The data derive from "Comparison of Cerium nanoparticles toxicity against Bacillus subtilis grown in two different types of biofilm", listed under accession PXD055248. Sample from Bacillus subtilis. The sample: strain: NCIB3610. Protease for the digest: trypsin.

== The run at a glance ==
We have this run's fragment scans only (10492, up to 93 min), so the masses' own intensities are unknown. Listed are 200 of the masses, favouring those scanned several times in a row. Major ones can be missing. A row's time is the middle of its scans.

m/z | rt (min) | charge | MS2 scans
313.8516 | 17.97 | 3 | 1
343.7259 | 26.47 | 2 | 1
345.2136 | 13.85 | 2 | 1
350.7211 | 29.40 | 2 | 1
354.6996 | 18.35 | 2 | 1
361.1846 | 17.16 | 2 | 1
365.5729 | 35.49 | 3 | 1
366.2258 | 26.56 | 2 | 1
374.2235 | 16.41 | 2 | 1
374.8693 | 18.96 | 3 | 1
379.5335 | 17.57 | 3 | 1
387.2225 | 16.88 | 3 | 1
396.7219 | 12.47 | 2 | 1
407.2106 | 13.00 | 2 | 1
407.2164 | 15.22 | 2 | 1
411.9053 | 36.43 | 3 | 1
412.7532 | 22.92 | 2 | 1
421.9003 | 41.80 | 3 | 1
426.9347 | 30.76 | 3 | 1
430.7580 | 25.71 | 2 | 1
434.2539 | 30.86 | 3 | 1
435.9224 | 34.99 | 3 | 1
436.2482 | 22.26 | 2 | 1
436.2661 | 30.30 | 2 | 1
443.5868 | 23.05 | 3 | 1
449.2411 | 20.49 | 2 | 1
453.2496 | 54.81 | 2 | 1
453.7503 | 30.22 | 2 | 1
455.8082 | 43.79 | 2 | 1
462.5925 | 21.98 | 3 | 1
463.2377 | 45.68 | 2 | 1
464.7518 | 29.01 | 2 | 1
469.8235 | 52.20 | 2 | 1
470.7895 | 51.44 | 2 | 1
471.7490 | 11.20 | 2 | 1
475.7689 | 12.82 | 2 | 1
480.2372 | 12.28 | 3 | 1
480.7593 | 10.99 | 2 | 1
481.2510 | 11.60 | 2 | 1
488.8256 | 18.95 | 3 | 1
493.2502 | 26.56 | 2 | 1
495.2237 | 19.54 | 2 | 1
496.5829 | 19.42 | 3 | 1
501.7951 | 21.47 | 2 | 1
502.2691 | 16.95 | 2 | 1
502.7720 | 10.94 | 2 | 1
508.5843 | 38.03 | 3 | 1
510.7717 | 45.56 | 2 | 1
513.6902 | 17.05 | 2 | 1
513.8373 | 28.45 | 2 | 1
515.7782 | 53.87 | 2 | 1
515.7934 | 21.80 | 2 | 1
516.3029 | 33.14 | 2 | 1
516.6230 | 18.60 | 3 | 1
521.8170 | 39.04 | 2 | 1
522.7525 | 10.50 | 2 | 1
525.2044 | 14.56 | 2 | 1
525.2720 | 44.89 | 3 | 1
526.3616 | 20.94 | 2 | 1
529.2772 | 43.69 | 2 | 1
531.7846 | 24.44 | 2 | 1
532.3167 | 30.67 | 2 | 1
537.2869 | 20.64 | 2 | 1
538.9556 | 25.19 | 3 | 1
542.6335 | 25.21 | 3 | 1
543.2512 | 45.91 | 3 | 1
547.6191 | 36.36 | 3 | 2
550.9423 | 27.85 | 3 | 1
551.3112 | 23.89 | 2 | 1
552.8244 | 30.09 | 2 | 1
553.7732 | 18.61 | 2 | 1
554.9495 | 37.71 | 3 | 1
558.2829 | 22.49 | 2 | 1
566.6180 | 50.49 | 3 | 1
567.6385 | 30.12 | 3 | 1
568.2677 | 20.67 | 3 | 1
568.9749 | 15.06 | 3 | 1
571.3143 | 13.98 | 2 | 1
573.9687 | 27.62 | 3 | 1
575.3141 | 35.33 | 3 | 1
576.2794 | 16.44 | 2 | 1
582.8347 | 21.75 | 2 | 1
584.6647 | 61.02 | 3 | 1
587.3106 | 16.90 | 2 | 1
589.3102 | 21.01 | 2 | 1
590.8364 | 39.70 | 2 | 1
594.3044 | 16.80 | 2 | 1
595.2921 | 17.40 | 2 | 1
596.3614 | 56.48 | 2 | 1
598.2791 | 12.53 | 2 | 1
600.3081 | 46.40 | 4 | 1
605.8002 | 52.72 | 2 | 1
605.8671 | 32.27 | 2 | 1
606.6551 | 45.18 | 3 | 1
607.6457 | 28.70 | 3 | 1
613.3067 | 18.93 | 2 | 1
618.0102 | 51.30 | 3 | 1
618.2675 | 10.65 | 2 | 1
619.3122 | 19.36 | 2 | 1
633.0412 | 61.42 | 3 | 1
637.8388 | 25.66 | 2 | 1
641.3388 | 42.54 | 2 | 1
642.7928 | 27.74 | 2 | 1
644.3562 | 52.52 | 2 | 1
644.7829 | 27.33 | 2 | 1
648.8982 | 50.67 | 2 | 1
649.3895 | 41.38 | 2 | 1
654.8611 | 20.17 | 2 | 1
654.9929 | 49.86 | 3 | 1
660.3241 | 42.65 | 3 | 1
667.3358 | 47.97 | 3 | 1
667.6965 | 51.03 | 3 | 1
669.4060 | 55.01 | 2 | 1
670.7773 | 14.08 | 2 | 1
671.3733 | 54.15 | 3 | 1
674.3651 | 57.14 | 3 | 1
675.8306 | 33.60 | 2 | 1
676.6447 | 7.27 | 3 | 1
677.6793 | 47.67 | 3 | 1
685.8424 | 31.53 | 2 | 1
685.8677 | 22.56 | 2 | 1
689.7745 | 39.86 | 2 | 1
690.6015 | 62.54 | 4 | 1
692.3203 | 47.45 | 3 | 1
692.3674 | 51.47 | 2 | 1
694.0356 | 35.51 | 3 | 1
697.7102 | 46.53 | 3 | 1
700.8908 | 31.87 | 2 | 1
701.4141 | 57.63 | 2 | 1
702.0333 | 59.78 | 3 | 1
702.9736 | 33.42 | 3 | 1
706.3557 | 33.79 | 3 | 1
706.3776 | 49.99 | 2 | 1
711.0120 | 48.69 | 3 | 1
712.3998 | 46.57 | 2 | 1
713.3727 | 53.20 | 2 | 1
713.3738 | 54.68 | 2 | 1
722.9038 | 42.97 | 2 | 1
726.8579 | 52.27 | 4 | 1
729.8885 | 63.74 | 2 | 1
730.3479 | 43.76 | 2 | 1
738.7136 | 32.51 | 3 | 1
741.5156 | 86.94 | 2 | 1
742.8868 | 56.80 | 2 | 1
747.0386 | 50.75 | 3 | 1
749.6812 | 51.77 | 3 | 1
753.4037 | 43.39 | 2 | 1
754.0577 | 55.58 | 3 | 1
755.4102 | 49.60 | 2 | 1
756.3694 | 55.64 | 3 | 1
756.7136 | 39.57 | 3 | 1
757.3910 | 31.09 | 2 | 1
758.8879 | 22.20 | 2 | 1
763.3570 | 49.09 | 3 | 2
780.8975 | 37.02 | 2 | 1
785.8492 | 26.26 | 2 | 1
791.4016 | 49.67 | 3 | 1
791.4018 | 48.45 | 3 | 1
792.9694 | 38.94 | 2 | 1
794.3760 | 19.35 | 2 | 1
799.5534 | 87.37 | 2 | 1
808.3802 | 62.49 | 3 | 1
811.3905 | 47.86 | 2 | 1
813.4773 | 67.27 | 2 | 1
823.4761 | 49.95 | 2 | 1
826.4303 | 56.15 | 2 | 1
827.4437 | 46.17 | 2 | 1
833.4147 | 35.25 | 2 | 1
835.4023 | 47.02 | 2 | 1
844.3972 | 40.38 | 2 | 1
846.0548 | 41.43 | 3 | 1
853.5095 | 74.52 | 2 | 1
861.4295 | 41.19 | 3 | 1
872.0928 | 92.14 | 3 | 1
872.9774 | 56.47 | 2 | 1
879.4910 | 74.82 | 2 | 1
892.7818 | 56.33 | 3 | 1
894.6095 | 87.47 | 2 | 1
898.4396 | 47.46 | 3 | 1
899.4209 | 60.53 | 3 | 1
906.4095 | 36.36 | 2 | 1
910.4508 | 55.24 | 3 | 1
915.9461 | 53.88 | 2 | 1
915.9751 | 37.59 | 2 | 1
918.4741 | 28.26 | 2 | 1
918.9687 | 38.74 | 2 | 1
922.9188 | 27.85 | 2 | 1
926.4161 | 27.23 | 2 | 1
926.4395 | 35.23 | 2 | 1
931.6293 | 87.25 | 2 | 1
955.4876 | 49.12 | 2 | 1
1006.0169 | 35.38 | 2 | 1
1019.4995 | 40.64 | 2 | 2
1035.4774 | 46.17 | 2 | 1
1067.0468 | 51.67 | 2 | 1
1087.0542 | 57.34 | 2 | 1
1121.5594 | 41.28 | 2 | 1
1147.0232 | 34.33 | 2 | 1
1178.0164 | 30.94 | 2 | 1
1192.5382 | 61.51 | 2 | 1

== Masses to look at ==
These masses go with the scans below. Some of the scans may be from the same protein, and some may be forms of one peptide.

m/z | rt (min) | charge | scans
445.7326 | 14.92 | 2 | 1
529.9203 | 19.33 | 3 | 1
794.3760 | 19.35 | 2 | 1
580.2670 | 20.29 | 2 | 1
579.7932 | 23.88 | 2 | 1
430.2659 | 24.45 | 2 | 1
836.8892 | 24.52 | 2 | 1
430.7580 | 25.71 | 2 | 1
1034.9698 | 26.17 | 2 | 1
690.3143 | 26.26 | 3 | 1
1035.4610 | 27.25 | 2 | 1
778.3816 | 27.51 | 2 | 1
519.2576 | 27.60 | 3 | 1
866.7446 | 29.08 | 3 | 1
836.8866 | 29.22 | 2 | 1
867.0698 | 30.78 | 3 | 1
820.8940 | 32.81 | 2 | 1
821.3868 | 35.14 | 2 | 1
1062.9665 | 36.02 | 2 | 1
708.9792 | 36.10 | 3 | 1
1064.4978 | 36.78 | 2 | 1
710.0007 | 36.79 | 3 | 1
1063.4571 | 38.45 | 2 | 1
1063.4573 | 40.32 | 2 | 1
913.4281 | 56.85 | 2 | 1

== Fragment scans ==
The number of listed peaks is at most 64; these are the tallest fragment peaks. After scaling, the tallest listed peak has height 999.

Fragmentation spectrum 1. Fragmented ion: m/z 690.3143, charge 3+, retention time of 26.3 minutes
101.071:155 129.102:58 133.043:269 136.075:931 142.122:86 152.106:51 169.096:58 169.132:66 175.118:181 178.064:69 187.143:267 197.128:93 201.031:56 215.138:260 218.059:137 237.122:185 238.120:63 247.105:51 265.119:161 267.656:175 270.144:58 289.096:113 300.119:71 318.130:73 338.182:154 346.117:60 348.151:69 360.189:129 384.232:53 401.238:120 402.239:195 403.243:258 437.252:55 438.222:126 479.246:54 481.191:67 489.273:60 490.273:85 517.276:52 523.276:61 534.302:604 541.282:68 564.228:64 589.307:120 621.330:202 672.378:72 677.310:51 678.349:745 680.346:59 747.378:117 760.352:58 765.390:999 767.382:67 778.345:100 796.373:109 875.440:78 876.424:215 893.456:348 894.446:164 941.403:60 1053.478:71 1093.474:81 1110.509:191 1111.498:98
Candidates: {"LTYTTDTYGC[+57.0215]QSGSPVYR": "confident, 99%"}
Fragment matches: imm. Q 101.071; imm. C(cam) 133.043; imm. Y 136.075; y1 175.118; a2 187.143; b2-18 197.128; b2 215.138; internal GC[+57.0215] 218.059; internal TY-28 237.122; internal TY-18 247.105; internal TY 265.119; y4^2+ 267.656; internal C[+57.0215]Q 289.096; internal TTD-18 300.119; internal TTD 318.130; y2 338.182; internal GC[+57.0215]Q 346.117; b3-18 360.189; y3 437.252; y8-18^2+ 438.222; b4 479.246; internal YTTD 481.191; y4-17 517.276; y4 534.302; y5 621.330; b6-18 677.310; y6 678.349; y7-18 747.378; y7 765.390; b7 796.373; y8-18 875.440; y8-17 876.424; y8 893.456; y9 1053.478; y10-17 1093.474; y10 1110.509

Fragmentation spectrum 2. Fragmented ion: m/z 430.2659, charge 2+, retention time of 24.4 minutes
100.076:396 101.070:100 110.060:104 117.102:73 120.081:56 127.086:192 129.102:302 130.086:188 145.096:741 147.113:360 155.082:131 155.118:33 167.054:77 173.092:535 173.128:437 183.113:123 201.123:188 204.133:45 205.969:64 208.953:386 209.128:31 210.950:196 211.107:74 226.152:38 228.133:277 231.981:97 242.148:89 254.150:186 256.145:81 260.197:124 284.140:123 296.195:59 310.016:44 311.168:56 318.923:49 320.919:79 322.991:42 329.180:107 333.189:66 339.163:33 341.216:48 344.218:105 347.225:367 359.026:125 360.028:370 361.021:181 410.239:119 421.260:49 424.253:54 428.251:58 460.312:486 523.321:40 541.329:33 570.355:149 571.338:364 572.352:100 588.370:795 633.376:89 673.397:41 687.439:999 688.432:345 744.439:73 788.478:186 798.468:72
Candidates: {"ATVQLSIK": "confident, 99%"}
Fragment matches: imm. Q 101.070; y1-18 129.102; y1-17 130.086; a2 145.096; y1 147.113; b2-18 155.082; b2 173.092; internal TV-28 173.128; internal TV-18 183.113; internal TV 201.123; internal VQ 228.133; internal QL 242.148; b3-18 254.150; y2 260.197; internal TVQ-18 311.168; internal TVQ 329.180; internal VQL 341.216; y6^2+ 344.218; y3 347.225; p-18^2+ 421.260; internal VQLS 428.251; y4 460.312; y5-18 570.355; y5-17 571.338; y5 588.370; y6 687.439; y7 788.478

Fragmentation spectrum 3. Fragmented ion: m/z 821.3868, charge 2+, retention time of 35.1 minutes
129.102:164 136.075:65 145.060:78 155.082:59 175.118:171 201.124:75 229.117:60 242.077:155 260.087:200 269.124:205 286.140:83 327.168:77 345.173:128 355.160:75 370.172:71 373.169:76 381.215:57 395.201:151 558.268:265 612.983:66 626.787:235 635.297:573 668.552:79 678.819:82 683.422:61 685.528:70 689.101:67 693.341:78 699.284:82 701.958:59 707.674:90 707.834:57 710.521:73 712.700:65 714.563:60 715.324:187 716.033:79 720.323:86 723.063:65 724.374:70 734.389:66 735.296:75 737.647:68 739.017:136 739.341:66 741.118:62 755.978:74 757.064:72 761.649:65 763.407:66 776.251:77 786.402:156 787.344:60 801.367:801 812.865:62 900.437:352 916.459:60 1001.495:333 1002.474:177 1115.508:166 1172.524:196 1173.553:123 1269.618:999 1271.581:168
Candidates: {"LN[+0.9840]GSPGNTVGWYGYR": "confident, 98%"}
Fragment matches: imm. Y 136.075; internal GS 145.060; internal PG 155.082; y1 175.118; a2 201.124; b2 229.117; internal N[+0.9840]GS-18 242.077; internal N[+0.9840]GS 260.087; internal PGN 269.124; b3 286.140; b4-18 355.160; internal PGNT 370.172; b4 373.169; y3 395.201; y4 558.268; y11-17^2+ 626.787; y11^2+ 635.297; y12^2+ 678.819; y6 801.367; p-17^2+ 812.865; y7 900.437; y8 1001.495; y9 1115.508; y11 1269.618

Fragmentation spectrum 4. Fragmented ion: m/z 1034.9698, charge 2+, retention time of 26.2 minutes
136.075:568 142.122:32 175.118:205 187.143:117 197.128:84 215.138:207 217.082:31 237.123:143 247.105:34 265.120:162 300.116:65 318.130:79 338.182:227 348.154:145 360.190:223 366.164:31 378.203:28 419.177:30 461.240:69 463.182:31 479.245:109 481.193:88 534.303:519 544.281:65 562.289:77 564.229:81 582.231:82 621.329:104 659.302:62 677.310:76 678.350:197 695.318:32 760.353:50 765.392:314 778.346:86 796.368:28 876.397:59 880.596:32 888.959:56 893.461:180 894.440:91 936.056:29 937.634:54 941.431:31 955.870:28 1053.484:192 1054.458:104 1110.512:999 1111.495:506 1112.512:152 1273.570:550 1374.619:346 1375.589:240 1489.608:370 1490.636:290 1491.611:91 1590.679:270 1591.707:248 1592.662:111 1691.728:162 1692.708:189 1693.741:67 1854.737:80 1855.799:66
Same neutral mass as scan 1, at another charge and at about the same time. The peaks in common include that scan's y2, y4, y5, y6, y7, y8, y9 and y10.
Candidates: {"LTYTTDTYGC[+57.0215]QSGSPVYR": "confident, 99%"}
Fragment matches: imm. Y 136.075; y1 175.118; a2 187.143; b2-18 197.128; b2 215.138; internal TD 217.082; internal TY-28 237.123; internal TY-18 247.105; internal TY 265.120; internal TTD-18 300.116; internal TTD 318.130; y2 338.182; internal TYT-18 348.154; b3-18 360.190; internal TYT 366.164; b3 378.203; internal TTDT 419.177; b4-18 461.240; b4 479.245; internal YTTD 481.193; y4 534.303; b5-18 562.289; y5 621.329; b6-18 677.310; y6 678.350; b6 695.318; y7 765.392; b7-18 778.346; b7 796.368; y8 893.461; b8-18 941.431; y9 1053.484; y10 1110.512; y11 1273.570; y12 1374.619; y13 1489.608; y14 1590.679; y15 1691.728

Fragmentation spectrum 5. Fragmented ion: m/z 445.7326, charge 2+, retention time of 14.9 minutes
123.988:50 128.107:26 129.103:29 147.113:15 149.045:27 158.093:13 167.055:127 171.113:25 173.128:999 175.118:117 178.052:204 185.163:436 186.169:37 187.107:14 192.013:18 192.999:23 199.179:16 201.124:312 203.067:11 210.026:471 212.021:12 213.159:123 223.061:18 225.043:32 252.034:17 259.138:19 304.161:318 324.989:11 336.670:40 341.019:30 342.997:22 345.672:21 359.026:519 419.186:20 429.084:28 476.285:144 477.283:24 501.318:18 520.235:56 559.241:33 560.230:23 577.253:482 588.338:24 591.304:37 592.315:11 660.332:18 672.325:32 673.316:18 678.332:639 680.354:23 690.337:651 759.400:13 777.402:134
Candidates: {"SIIGTDER": "confident, 99%"}
Fragment matches: y1-17 158.093; internal IG 171.113; a2 173.128; y1 175.118; b2 201.124; y2 304.161; y6-18^2+ 336.670; y6^2+ 345.672; y3 419.186; y4 520.235; y5-18 559.241; y5-17 560.230; y5 577.253; y6-18 672.325; y6-17 673.316; y6 690.337

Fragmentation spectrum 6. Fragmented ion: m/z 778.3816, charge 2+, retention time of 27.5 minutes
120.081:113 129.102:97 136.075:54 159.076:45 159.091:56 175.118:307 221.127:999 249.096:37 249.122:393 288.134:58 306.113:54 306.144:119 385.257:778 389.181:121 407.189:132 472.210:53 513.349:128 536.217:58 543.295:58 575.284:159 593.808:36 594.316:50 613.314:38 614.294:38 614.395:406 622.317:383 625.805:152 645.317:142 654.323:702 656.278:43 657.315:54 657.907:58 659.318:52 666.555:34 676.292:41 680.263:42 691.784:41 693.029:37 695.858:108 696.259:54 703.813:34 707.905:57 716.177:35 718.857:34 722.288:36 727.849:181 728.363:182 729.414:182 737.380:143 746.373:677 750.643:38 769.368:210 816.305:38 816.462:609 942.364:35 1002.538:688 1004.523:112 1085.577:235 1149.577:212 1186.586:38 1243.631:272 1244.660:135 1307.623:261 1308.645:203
Candidates: {"TFGTM[+15.9949]WSDTKPIR": "confident, 99%"}
Fragment matches: imm. F 120.081; internal GT 159.076; imm. W 159.091; y1 175.118; a2 221.127; b2 249.122; b3-18 288.134; internal GTM[+15.9949] 306.113; b3 306.144; y3 385.257; b4-18 389.181; b4 407.189; y4 513.349; b5-18 536.217; y9^2+ 575.284; y10-64^2+ 593.808; y5 614.395; y10^2+ 625.805; y11-18^2+ 645.317; y11^2+ 654.323; y12-64^2+ 695.858; y12-18^2+ 718.857; b6-18 722.288; y12^2+ 727.849; y6 729.414; p-18^2+ 769.368; y7 816.462; b8 942.364; y8 1002.538; y9 1149.577; y11-64 1243.631; y11 1307.623

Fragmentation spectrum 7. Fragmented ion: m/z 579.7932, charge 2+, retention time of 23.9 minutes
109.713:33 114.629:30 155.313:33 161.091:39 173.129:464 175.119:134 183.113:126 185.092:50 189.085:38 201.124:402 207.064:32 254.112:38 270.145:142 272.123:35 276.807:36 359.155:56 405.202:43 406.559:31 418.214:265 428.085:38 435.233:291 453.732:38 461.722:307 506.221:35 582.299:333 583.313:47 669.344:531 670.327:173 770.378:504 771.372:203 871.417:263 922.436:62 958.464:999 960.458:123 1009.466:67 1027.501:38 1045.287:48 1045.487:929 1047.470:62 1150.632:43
Candidates: {"ISSTTSFPYR": "confident, 99%"}
Fragment matches: internal ST-28 161.091; a2 173.129; y1 175.119; b2-18 183.113; internal ST 189.085; b2 201.124; b3-18 270.145; y3-17 418.214; y3 435.233; y4 582.299; y5 669.344; y6 770.378; y7 871.417; y8 958.464; y9 1045.487

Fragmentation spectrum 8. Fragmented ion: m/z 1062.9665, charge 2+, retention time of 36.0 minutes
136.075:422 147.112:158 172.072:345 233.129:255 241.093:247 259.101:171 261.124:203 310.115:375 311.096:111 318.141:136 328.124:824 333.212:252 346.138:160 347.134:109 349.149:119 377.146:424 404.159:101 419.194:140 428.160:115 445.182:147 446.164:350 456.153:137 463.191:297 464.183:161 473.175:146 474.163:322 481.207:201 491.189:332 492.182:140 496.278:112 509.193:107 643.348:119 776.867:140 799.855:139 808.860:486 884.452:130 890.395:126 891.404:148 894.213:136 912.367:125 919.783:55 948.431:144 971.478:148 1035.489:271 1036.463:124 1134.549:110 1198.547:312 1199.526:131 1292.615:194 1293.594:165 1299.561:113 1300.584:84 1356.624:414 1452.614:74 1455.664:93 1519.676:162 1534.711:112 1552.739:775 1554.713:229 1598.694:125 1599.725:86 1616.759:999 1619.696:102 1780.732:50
Candidates: {"NGSSYPYGTYSGTM[+15.9949]FYSVK": "confident, 99%"}
Fragment matches: imm. Y 136.075; y1 147.112; b2 172.072; internal YP-28 233.129; b3-18 241.093; b3 259.101; internal YP 261.124; a4 318.141; b4-18 328.124; y3 333.212; b4 346.138; internal PYGT 419.194; a5 481.207; b5-18 491.189; b5-17 492.182; y4 496.278; b5 509.193; y5 643.348; y14-64^2+ 776.867; y14-18^2+ 799.855; y14^2+ 808.860; y8-64 884.452; y15^2+ 890.395; y8 948.431; y9-64 971.478; y9 1035.489; y10-64 1134.549; y10 1198.547; y12-64 1292.615; y12 1356.624; y13 1519.676; y14-64 1552.739; y14-18 1598.694; y14-17 1599.725; y14 1616.759

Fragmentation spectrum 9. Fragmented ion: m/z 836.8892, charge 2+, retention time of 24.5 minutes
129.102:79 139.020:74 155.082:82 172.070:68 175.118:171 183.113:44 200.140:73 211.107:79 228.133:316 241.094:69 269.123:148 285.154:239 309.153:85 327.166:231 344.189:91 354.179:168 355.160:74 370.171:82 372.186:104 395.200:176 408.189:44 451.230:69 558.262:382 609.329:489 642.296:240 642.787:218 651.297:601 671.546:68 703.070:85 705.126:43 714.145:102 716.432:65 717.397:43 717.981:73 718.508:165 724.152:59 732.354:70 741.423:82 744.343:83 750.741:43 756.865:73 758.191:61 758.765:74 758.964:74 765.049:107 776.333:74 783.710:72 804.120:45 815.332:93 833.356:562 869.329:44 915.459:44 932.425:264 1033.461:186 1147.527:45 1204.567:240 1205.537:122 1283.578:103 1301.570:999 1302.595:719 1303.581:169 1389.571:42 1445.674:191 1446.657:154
Against scan 3, this peptide measures about 31.00 Da heavier. The peaks in common include scan 3's y1, y3 and y4.
Candidates: {"LNGSPGNTVGW[+31.9898]YGYR": "fairly confident, 90%"}
Fragment matches: internal PG 155.082; internal NG 172.070; y1 175.118; a2 200.140; b2-17 211.107; b2 228.133; internal PGN 269.123; b3 285.154; a4 344.189; b4-18 354.179; b4-17 355.160; internal PGNT 370.171; b4 372.186; y3 395.200; b5-18 451.230; y4 558.262; y11-18^2+ 642.296; y11-17^2+ 642.787; y11^2+ 651.297; y5 776.333; y6 833.356; y7 932.425; y8 1033.461; y9 1147.527; y11-18 1283.578; y11 1301.570

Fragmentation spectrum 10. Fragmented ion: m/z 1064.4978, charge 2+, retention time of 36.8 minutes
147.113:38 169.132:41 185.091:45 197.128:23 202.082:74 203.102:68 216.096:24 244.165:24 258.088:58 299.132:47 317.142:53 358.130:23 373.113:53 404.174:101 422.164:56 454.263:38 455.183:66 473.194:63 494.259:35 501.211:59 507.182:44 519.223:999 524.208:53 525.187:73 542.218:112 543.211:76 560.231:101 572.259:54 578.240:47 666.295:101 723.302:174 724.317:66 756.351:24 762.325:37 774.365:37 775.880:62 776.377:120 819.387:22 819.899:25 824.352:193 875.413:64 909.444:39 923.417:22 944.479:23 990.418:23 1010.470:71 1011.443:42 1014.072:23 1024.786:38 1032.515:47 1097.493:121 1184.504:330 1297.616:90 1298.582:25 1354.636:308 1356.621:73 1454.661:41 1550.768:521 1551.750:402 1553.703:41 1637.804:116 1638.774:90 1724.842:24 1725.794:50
Candidates: {"TTNSSSPVGLSSSVTGFPC[+57.0215]DK": "confident, 99%"}
Fragment matches: y1 147.113; internal PV-28 169.132; b2-18 185.091; internal PV 197.128; internal NS 202.082; b2 203.102; internal TN 216.096; internal PC[+57.0215] 258.088; b3-18 299.132; b3 317.142; b4 404.174; y3 422.164; internal PVGLS 454.263; b5-18 473.194; y4-18 501.211; y4 519.223; b6-18 560.231; b6 578.240; y5 666.295; y6 723.302; b8-18 756.351; b8 774.365; y15^2+ 775.880; y16^2+ 819.387; y7 824.352; y8 923.417; b10 944.479; y9 1010.470; y10 1097.493; y11 1184.504; y12 1297.616; y13 1354.636; y15 1550.768; y16 1637.804; y17 1724.842

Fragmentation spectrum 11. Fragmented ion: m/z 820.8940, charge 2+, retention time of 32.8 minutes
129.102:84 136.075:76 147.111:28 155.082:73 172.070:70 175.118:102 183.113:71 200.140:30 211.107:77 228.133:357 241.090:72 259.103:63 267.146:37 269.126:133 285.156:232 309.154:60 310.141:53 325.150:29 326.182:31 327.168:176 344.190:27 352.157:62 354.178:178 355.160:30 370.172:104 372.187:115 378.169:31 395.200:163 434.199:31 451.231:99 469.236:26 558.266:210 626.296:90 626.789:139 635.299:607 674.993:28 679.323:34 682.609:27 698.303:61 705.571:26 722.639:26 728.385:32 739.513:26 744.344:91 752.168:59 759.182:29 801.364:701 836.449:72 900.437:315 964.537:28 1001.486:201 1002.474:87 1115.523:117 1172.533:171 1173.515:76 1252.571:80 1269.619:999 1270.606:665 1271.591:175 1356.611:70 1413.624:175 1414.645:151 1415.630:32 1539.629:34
Against scan 3, this peptide measures about 0.99 Da lighter. Shared peaks include that scan's y3, y4, y6, y7, y8, y9, y11 and y11^2+. Moved by the same mass: that scan's b2 to 228.133, b3 to 285.156, b4 to 372.187.
Candidates: {"LNGSPGNTVGWYGYR": "confident, 99%"}
Fragment matches: imm. Y 136.075; internal PG 155.082; internal NG 172.070; y1 175.118; a2 200.140; b2-17 211.107; b2 228.133; internal NGS-18 241.090; internal NGS 259.103; b3-18 267.146; b3 285.156; a4 344.190; b4-18 354.178; b4-17 355.160; internal PGNT 370.172; b4 372.187; y3 395.200; b5-18 451.231; b5 469.236; y4 558.266; y11-18^2+ 626.296; y11-17^2+ 626.789; y11^2+ 635.299; y5 744.344; y6 801.364; y7 900.437; y8 1001.486; y9 1115.523; y10 1172.533; y11-17 1252.571; y11 1269.619; y12 1356.611

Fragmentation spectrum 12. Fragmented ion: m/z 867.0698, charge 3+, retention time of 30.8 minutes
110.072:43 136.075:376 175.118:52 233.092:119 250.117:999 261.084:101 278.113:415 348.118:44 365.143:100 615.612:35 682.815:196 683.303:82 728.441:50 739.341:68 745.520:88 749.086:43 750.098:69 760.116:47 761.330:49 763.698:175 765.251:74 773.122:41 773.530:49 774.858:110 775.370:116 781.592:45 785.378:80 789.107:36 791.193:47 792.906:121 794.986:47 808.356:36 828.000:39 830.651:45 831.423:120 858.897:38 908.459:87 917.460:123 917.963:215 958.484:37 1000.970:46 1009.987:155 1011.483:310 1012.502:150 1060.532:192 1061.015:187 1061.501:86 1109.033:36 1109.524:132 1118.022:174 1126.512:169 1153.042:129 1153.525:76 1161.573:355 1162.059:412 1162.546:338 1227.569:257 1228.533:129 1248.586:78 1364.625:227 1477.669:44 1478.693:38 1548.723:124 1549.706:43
Candidates: {"NYSDTGQTAIAIHTN[+0.9840]GGSSYNLGTR": "confident, 99%"}
Fragment matches: imm. H 110.072; imm. Y 136.075; y1 175.118; a2 250.117; b2-17 261.084; b2 278.113; b3-17 348.118; b3 365.143; y13^2+ 682.815; y14^2+ 739.341; y16^2+ 831.423; y18-18^2+ 908.459; y18^2+ 917.460; y18^2+ 13C 917.963; y20^2+ 1009.987; y10 1011.483; y21^2+ 1060.532; y22-18^2+ 1109.033; y22-17^2+ 1109.524; y22^2+ 1118.022; y11 1126.512; y23-17^2+ 1153.042; b23-18^2+ 1153.525; y23^2+ 1161.573; b23^2+ 1162.546; y12 1227.569; y13 1364.625; y15 1548.723

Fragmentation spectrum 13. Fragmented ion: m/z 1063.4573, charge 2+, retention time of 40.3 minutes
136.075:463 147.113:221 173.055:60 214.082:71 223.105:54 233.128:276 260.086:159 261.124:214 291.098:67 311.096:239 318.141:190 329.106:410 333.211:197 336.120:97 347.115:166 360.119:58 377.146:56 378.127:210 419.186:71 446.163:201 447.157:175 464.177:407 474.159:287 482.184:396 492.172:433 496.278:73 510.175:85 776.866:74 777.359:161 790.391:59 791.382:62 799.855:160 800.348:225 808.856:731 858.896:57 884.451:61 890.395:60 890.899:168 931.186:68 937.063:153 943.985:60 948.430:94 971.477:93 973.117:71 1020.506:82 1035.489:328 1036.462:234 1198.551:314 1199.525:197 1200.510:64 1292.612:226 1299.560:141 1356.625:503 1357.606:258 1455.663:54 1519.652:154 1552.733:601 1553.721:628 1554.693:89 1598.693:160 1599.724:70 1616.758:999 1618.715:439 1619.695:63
Against scan 8, this peptide measures about 0.98 Da heavier. Shared peaks include scan 8's y4, y9, y10, y12, y13, y14, y14^2+ and y15^2+. Moved by the same mass: scan 8's b2 to 173.055, b3 to 260.086, b4 to 347.115, b5 to 510.175.
Candidates: {"N[+0.9840]GSSYPYGTYSGTM[+15.9949]FYSVK": "confident, 98%"}
Fragment matches: imm. Y 136.075; y1 147.113; b2 173.055; internal YP-28 233.128; b3 260.086; internal YP 261.124; internal PYG 318.141; b4-18 329.106; y3 333.211; b4 347.115; a5 482.184; b5-18 492.172; y4 496.278; b5 510.175; y14-64^2+ 776.866; y6 790.391; y14-18^2+ 799.855; y14-17^2+ 800.348; y14^2+ 808.856; y8-64 884.451; y15^2+ 890.395; y9-64 971.477; y9 1035.489; y10 1198.551; y12-64 1292.612; y12 1356.625; y13-64 1455.663; y13 1519.652; y14-64 1552.733; y14-18 1598.693; y14-17 1599.724; y14 1616.758

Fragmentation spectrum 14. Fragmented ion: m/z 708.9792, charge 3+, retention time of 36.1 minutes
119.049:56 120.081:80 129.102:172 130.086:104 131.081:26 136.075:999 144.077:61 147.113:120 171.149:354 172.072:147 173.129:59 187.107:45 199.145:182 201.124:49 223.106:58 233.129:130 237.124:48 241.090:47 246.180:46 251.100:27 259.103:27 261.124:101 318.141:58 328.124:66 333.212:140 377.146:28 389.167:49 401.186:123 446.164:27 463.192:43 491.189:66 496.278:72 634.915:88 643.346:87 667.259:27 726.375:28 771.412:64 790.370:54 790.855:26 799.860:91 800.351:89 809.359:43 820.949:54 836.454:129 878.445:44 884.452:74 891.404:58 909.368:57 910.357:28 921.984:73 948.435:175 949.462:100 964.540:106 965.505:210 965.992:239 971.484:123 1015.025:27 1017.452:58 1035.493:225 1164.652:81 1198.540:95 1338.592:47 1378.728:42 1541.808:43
Same neutral mass as scan 8, at another charge and at about the same time. Shared peaks include scan 8's b3, y1, y3, y4, y5, y8, y9 and y10.
Candidates: {"NGSSYPYGTYSGTM[+15.9949]FYSVK": "confident, 99%"}
Fragment matches: imm. F 120.081; y1-18 129.102; y1-17 130.086; imm. Y 136.075; a2 144.077; y1 147.113; b2 172.072; internal SV 187.107; internal SY-28 223.106; internal YP-28 233.129; b3-18 241.090; y2 246.180; internal SY 251.100; b3 259.103; internal YP 261.124; internal PYG 318.141; b4-18 328.124; y3 333.212; b5-18 491.189; y4 496.278; y5 643.346; y6-64 726.375; y6 790.370; y14-18^2+ 799.860; y14-17^2+ 800.351; y8-64 884.452; b9-18 909.368; b9-17 910.357; y8 948.435; y9-64 971.484; y9-18 1017.452; y9 1035.493; y10 1198.540; y12-18 1338.592

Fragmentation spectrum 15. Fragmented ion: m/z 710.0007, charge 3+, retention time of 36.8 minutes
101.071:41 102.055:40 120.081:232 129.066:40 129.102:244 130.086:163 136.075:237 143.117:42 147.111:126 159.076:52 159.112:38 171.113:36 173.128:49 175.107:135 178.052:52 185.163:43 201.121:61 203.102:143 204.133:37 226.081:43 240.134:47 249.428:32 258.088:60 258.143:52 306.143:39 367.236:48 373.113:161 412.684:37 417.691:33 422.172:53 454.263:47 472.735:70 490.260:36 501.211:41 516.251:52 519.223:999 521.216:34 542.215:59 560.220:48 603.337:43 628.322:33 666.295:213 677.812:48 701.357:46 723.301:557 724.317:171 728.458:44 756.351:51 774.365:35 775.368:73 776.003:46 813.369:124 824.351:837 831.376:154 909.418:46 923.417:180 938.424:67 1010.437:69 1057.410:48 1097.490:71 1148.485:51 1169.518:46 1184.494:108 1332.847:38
The same neutral mass as scan 10, at another charge and at about the same time. Recurring here: that scan's y1, y3, y4, y5, y6, y7, y8 and y10.
Candidates: {"TTNSSSPVGLSSSVTGFPC[+57.0215]DK": "confident, 99%"}
Fragment matches: imm. F 120.081; y1-18 129.102; y1-17 130.086; internal GL-28 143.117; y1 147.111; internal TG 159.076; internal GL 171.113; internal LS-28 173.128; a2 175.107; internal LS 201.121; b2 203.102; internal GLS-18 240.134; internal PC[+57.0215] 258.088; internal GLS 258.143; internal TGF 306.143; internal PC[+57.0215]D 373.113; y7^2+ 412.684; y3 422.172; internal PVGLS 454.263; y4-18 501.211; y4 519.223; b6-18 560.220; y5 666.295; y13^2+ 677.812; y6 723.301; b8-18 756.351; b8 774.365; b9-18 813.369; y7 824.351; b9 831.376; y8 923.417; y10 1097.490

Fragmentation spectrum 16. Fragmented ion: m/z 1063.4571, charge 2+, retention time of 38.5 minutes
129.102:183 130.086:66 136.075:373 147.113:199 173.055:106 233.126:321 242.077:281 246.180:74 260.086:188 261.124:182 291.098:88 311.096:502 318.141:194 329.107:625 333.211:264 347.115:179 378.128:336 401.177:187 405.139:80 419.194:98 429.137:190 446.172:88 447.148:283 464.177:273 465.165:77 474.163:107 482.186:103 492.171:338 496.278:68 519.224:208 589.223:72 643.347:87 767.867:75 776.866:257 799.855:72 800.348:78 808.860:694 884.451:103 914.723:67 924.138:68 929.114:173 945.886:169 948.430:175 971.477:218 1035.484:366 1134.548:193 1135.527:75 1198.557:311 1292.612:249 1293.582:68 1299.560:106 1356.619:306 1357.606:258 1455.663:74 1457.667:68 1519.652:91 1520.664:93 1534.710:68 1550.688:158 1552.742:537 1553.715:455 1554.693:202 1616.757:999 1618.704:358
Same precursor as scan 13, but 2 min earlier. Recurring here: that scan's y3, y4, y9, y10, y12, y13, y14 and y14^2+.
Candidates: {"N[+0.9840]GSSYPYGTYSGTM[+15.9949]FYSVK": "confident, 98%"}
Fragment matches: y1-18 129.102; y1-17 130.086; imm. Y 136.075; y1 147.113; b2 173.055; internal YP-28 233.126; b3-18 242.077; y2 246.180; b3 260.086; internal YP 261.124; b4-18 329.107; y3 333.211; b4 347.115; internal PYGT 419.194; b5-18 492.171; y4 496.278; b6-18 589.223; y5 643.347; y14-64^2+ 776.866; y14-18^2+ 799.855; y14-17^2+ 800.348; y14^2+ 808.860; y8-64 884.451; y9-64 971.477; y9 1035.484; y10-64 1134.548; y10 1198.557; y12-64 1292.612; y12 1356.619; y13 1519.652; y13 13C 1520.664; y14 1616.757

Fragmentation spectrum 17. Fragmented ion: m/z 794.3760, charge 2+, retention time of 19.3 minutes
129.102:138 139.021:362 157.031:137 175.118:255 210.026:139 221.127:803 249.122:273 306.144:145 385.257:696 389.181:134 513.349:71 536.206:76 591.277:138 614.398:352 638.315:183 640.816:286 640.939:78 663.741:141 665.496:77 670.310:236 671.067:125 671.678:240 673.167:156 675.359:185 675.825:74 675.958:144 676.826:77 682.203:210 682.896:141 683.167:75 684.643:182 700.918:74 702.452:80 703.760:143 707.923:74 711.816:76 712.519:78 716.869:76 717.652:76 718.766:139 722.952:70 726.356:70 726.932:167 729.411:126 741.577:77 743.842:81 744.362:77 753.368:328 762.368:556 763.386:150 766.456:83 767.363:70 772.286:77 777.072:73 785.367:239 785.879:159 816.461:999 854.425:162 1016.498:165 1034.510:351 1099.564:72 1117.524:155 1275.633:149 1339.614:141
Against scan 6, this peptide measures about 31.99 Da heavier. The peaks in common include that scan's b2, b3, y1, y3, y4, y5, y6 and y7. Moved by the same mass, divided by the ion's charge: that scan's y8 to 1034.510, y9^2+ to 591.277, y11 to 1339.614, y11^2+ to 670.310, y12^2+ to 743.842.
Candidates: {"TFGTM[+15.9949]W[+31.9898]SDTKPIR": "fairly confident, 90%"}
Fragment matches: y1 175.118; a2 221.127; b2 249.122; b3 306.144; y3 385.257; b4-18 389.181; y4 513.349; b5-18 536.206; y9^2+ 591.277; y5 614.398; y11-64^2+ 638.315; y11^2+ 670.310; y6 729.411; y12^2+ 743.842; p-64^2+ 762.368; b6 772.286; p-18^2+ 785.367; p-17^2+ 785.879; y7 816.461; y8-18 1016.498; y8 1034.510; y11 1339.614

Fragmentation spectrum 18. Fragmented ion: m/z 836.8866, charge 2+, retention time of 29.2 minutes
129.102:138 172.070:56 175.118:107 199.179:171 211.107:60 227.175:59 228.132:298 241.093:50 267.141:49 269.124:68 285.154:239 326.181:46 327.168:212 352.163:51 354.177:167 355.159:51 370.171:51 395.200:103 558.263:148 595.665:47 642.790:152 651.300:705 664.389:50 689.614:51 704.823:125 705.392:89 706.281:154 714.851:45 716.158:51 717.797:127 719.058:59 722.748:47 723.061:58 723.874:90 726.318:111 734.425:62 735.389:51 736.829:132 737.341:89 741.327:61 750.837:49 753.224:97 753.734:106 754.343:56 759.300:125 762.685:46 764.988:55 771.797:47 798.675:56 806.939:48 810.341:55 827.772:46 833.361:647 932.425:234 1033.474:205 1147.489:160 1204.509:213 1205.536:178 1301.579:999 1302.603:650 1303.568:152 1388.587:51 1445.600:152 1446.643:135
The same precursor as scan 9, but 5 min later. Shared peaks include that scan's y1, y3, y4, y6, y7, y8, y11 and y11^2+.
Candidates: {"LNGSPGNTVGW[+31.9898]YGYR": "fairly confident, 90%"}
Fragment matches: internal NG 172.070; y1 175.118; b2-17 211.107; b2 228.132; b3-18 267.141; internal PGN 269.124; b3 285.154; b4-18 354.177; b4-17 355.159; internal PGNT 370.171; y3 395.200; y4 558.263; y11-17^2+ 642.790; y11^2+ 651.300; y5-17 759.300; y6 833.361; y7 932.425; y8 1033.474; y9 1147.489; y10 1204.509; y11 1301.579

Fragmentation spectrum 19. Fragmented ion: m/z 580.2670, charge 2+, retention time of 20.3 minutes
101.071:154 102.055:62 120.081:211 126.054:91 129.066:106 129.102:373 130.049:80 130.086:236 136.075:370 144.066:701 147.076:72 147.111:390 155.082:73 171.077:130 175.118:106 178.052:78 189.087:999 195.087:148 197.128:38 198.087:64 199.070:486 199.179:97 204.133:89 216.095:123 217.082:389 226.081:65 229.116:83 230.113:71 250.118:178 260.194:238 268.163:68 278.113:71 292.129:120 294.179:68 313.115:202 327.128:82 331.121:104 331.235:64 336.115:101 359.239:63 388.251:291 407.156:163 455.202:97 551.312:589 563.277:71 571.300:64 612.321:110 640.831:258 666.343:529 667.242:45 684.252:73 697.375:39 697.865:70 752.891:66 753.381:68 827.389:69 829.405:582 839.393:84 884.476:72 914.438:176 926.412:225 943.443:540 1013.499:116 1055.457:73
Candidates: {"DTNYDYGAIK": "confident, 99%"}
Fragment matches: internal GA-28 101.071; internal GA 129.066; y1-18 129.102; y1-17 130.086; imm. Y 136.075; y1 147.111; a2 189.087; internal TN-18 198.087; b2-18 199.070; internal TN 216.095; b2 217.082; internal NY-28 250.118; y2 260.194; internal NY 278.113; internal YGA 292.129; b3-18 313.115; b3 331.121; y3 331.235; internal DYG 336.115; y4 388.251; y5 551.312; y6 666.343; y7 829.405; y8-17 926.412; y8 943.443

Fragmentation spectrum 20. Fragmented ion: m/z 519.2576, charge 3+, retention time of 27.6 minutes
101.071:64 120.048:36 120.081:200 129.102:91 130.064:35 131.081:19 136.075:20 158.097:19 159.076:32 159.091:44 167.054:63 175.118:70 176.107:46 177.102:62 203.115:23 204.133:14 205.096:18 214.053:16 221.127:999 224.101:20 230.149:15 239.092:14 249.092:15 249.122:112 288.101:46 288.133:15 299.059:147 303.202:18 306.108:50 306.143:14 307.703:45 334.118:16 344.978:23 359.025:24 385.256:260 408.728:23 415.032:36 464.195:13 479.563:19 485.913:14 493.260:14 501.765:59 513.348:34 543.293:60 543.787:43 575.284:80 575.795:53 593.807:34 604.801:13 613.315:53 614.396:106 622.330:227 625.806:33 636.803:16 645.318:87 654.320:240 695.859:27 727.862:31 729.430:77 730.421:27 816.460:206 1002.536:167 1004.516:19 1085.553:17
Same neutral mass as scan 6, at another charge and at about the same time. Recurring here: that scan's y5, y6, y7, y8, y9^2+, y10^2+, y11^2+ and y12^2+.
Candidates: {"TFGTM[+15.9949]WSDTKPIR": "confident, 99%"}
Fragment matches: imm. F 120.081; internal GT-28 131.081; internal GT 159.076; imm. W 159.091; y1 175.118; internal FG-28 177.102; internal FG 205.096; a2 221.127; internal TK 230.149; b2 249.122; internal GTM[+15.9949]-18 288.101; b3-18 288.133; internal GTM[+15.9949] 306.108; b3 306.143; y5^2+ 307.703; internal M[+15.9949]W 334.118; y3 385.256; y7^2+ 408.728; y8-17^2+ 493.260; y8^2+ 501.765; y4 513.348; y9^2+ 575.284; y10-64^2+ 593.807; y5 614.396; y10^2+ 625.806; y11-18^2+ 645.318; y11^2+ 654.320; y12-64^2+ 695.859; y12^2+ 727.862; y6 729.430; y7 816.460; y8 1002.536

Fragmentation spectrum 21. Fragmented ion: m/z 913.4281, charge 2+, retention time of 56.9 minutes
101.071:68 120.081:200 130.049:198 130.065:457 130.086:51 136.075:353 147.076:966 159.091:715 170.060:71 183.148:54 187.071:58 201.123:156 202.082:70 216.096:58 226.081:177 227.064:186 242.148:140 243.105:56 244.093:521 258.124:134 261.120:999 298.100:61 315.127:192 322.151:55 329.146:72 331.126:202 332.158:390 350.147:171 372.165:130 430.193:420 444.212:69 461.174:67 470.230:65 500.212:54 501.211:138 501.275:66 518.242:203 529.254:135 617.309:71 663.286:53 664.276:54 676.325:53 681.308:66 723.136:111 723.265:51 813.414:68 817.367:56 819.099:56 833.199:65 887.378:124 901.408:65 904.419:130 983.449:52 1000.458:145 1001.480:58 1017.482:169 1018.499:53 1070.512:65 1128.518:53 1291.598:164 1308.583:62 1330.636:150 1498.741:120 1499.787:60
Candidates: {"VTNDVFNNIQYWANQ": "confident, 99%"}
Fragment matches: imm. Q 101.071; imm. F 120.081; y1-17 130.049; imm. Y 136.075; y1 147.076; imm. W 159.091; b2 201.123; internal TN 216.096; internal IQ 242.148; y2-17 244.093; internal WA 258.124; y2 261.120; y3-17 315.127; internal NDV 329.146; internal TND 331.126; y3 332.158; internal WAN 372.165; b4 430.193; y4-17 501.211; y4 518.242; b5 529.254; y5-17 664.276; b6 676.325; y5 681.308; b8-17 887.378; b8 904.419; b9-17 1000.458; b9 1017.482; b10-17 1128.518; b11-17 1291.598

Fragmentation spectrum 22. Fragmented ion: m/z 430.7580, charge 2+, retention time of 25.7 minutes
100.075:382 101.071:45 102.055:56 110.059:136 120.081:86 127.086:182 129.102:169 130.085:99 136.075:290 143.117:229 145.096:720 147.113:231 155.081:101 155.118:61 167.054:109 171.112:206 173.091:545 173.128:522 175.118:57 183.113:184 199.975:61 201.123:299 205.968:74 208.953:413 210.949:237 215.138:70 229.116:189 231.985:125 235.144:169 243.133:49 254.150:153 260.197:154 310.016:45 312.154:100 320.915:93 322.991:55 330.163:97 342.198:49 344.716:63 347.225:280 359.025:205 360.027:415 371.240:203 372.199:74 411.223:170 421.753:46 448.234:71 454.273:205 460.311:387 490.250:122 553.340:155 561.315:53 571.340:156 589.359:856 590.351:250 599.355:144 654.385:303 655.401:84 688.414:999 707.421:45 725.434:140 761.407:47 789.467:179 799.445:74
Compared with scan 2, this peptide measures about 0.98 Da heavier. Recurring here: scan 2's b2, y1, y2, y3 and y4. Shifted by that mass, divided by the ion's charge: that scan's y5 to 589.359, y6 to 688.414, y6^2+ to 344.716, y7 to 789.467.
Candidates: {"ATVQ[+0.9840]LSIK": "confident, 99%"}
Fragment matches: y1-18 129.102; y1-17 130.085; a2 145.096; y1 147.113; b2-18 155.081; b2 173.091; b3-18 254.150; y2 260.197; internal TVQ[+0.9840]-18 312.154; internal TVQ[+0.9840] 330.163; internal VQ[+0.9840]L 342.198; y6^2+ 344.716; y3 347.225; p-18^2+ 421.753; y4 460.311; y5-18 571.340; y5 589.359; y6 688.414; y7 789.467

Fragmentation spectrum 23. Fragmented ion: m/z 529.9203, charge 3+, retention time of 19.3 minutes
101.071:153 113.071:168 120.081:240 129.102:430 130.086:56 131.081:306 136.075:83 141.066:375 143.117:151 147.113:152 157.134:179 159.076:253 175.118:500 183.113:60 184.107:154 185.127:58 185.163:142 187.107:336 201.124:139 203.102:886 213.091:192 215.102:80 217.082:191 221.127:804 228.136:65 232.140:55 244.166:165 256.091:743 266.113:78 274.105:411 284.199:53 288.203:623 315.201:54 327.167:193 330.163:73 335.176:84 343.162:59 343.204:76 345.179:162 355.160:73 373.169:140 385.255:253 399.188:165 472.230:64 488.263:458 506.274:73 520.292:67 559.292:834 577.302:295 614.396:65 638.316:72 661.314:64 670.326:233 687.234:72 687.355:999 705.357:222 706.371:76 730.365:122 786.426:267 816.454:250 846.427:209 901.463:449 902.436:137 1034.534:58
Same neutral mass as scan 17, in a different charge state and at about the same time. Recurring here: that scan's y1, y3, y5 and y7.
Candidates: {"TFGTM[+15.9949]W[+31.9898]SDTKPIR": "fairly confident, 90%"}
Fragment matches: imm. F 120.081; y1 175.118; a2 221.127; y2 288.203; internal DTK-18 327.167; internal DTK 345.179; y3 385.255; y5 614.396; y11-64^2+ 638.316; y11-18^2+ 661.314; y11^2+ 670.326; y7 816.454; y8 1034.534

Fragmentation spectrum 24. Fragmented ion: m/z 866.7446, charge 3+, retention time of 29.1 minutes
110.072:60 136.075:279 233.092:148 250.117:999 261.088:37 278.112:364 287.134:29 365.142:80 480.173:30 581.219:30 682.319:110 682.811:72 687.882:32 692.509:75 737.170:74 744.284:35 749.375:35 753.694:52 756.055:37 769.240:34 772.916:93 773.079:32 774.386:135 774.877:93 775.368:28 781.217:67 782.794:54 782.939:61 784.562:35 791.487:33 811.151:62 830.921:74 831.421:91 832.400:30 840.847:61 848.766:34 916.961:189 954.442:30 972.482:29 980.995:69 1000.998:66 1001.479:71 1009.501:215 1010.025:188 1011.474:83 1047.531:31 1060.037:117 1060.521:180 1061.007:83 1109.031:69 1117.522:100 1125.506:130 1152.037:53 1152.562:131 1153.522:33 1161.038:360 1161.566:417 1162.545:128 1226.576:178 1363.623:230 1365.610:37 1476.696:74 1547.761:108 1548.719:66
Relative to scan 12, the neutral mass is about 0.98 Da lighter. Shared peaks include scan 12's b2, b3 and y10. Moved by the same mass, divided by the ion's charge: that scan's y12 to 1226.576, y13 to 1363.623, y13^2+ to 682.319, y15 to 1547.761, y16^2+ to 830.921.
Candidates: {"NYSDTGQTAIAIHTNGGSSYNLGTR": "confident, 99%"}
Fragment matches: imm. H 110.072; imm. Y 136.075; a2 250.117; b2-17 261.088; b2 278.112; internal TGQ 287.134; b3 365.142; b4 480.173; b5 581.219; y13^2+ 682.319; y15^2+ 774.386; y16^2+ 830.921; y16^2+ 13C 831.421; y18^2+ 916.961; y19-17^2+ 972.482; y19^2+ 980.995; y20-17^2+ 1000.998; y20^2+ 1009.501; y10 1011.474; y21^2+ 1060.037; y22-17^2+ 1109.031; y22^2+ 1117.522; y11 1125.506; y23-18^2+ 1152.037; y23-17^2+ 1152.562; b23-17^2+ 1153.522; y23^2+ 1161.038; y12 1226.576; y13 1363.623; y14 1476.696; y15 1547.761

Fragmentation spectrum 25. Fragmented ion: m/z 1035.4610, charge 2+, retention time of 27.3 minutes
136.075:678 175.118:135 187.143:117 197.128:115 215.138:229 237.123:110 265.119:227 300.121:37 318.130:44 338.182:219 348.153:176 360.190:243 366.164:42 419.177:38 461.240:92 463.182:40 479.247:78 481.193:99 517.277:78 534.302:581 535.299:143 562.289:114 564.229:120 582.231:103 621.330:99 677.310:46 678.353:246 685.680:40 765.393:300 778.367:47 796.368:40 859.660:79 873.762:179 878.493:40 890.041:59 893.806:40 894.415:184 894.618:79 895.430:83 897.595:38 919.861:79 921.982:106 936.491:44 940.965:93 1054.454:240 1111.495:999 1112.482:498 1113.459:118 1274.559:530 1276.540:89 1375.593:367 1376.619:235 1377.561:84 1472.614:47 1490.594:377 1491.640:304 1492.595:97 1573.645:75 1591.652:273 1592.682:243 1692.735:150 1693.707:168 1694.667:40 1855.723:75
Compared with scan 4, this peptide measures about 0.98 Da heavier. The peaks in common include that scan's b4, b7, y1, y2, y4, y5, y6 and y7. Moved by the same mass: scan 4's y9 to 1054.454, y10 to 1111.495, y11 to 1274.559, y12 to 1375.593, y13 to 1490.594.
Candidates: {"LTYTTDTYGC[+57.0215]Q[+0.9840]SGSPVYR": "confident, 99%"}
Fragment matches: imm. Y 136.075; y1 175.118; a2 187.143; b2-18 197.128; b2 215.138; internal TY-28 237.123; internal TY 265.119; internal TTD 318.130; y2 338.182; internal TYT-18 348.153; b3-18 360.190; internal TYT 366.164; internal TTDT 419.177; b4-18 461.240; b4 479.247; internal YTTD 481.193; y4-17 517.277; y4 534.302; b5-18 562.289; y5 621.330; b6-18 677.310; y6 678.353; y7 765.393; b7-18 778.367; b7 796.368; y8 894.415; y16-17^2+ 919.861; y9 1054.454; y10 1111.495; y11 1274.559; y12 1375.593; y13-18 1472.614; y13 1490.594; y14-18 1573.645; y14 1591.652; y15 1692.735

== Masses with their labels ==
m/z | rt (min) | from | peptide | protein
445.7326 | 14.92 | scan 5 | SIIGTDER | mpr
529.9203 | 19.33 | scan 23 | TFGTM[+15.9949]W[+31.9898]SDTKPIR | mpr
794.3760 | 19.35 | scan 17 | TFGTM[+15.9949]W[+31.9898]SDTKPIR | mpr
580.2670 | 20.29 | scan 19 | DTNYDYGAIK | mpr
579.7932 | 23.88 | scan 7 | ISSTTSFPYR | mpr
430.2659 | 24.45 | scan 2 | ATVQLSIK | mpr
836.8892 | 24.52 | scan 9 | LNGSPGNTVGW[+31.9898]YGYR | mpr
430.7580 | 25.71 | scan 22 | ATVQ[+0.9840]LSIK | mpr
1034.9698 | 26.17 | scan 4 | LTYTTDTYGC[+57.0215]QSGSPVYR | mpr
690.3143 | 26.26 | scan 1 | LTYTTDTYGC[+57.0215]QSGSPVYR | mpr
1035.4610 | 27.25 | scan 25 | LTYTTDTYGC[+57.0215]Q[+0.9840]SGSPVYR | mpr
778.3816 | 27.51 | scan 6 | TFGTM[+15.9949]WSDTKPIR | mpr
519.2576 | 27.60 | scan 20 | TFGTM[+15.9949]WSDTKPIR | mpr
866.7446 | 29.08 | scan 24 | NYSDTGQTAIAIHTNGGSSYNLGTR | mpr
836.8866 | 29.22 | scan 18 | LNGSPGNTVGW[+31.9898]YGYR | mpr
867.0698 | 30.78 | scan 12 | NYSDTGQTAIAIHTN[+0.9840]GGSSYNLGTR | mpr
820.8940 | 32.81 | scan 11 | LNGSPGNTVGWYGYR | mpr
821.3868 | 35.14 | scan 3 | LN[+0.9840]GSPGNTVGWYGYR | mpr
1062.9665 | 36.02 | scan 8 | NGSSYPYGTYSGTM[+15.9949]FYSVK | mpr
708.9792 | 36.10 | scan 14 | NGSSYPYGTYSGTM[+15.9949]FYSVK | mpr
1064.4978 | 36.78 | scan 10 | TTNSSSPVGLSSSVTGFPC[+57.0215]DK | mpr
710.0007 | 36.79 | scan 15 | TTNSSSPVGLSSSVTGFPC[+57.0215]DK | mpr
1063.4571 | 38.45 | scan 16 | N[+0.9840]GSSYPYGTYSGTM[+15.9949]FYSVK | mpr
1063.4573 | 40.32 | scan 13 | N[+0.9840]GSSYPYGTYSGTM[+15.9949]FYSVK | mpr
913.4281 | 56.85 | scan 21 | VTNDVFNNIQYWANQ | mpr

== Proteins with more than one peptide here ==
- Scans 1, 2, 3, 4, 5, 6, 7, 8, 9, 10, 11, 12, 13, 14, 15, 16, 17, 18, 19, 20, 21, 22, 23, 24 and 25: 11 peptides of Extracellular metalloprotease (mpr, P39790). These scans cover residues 94-101, 104-121, 166-184, 191-249 and 256-313 of its 313 residues.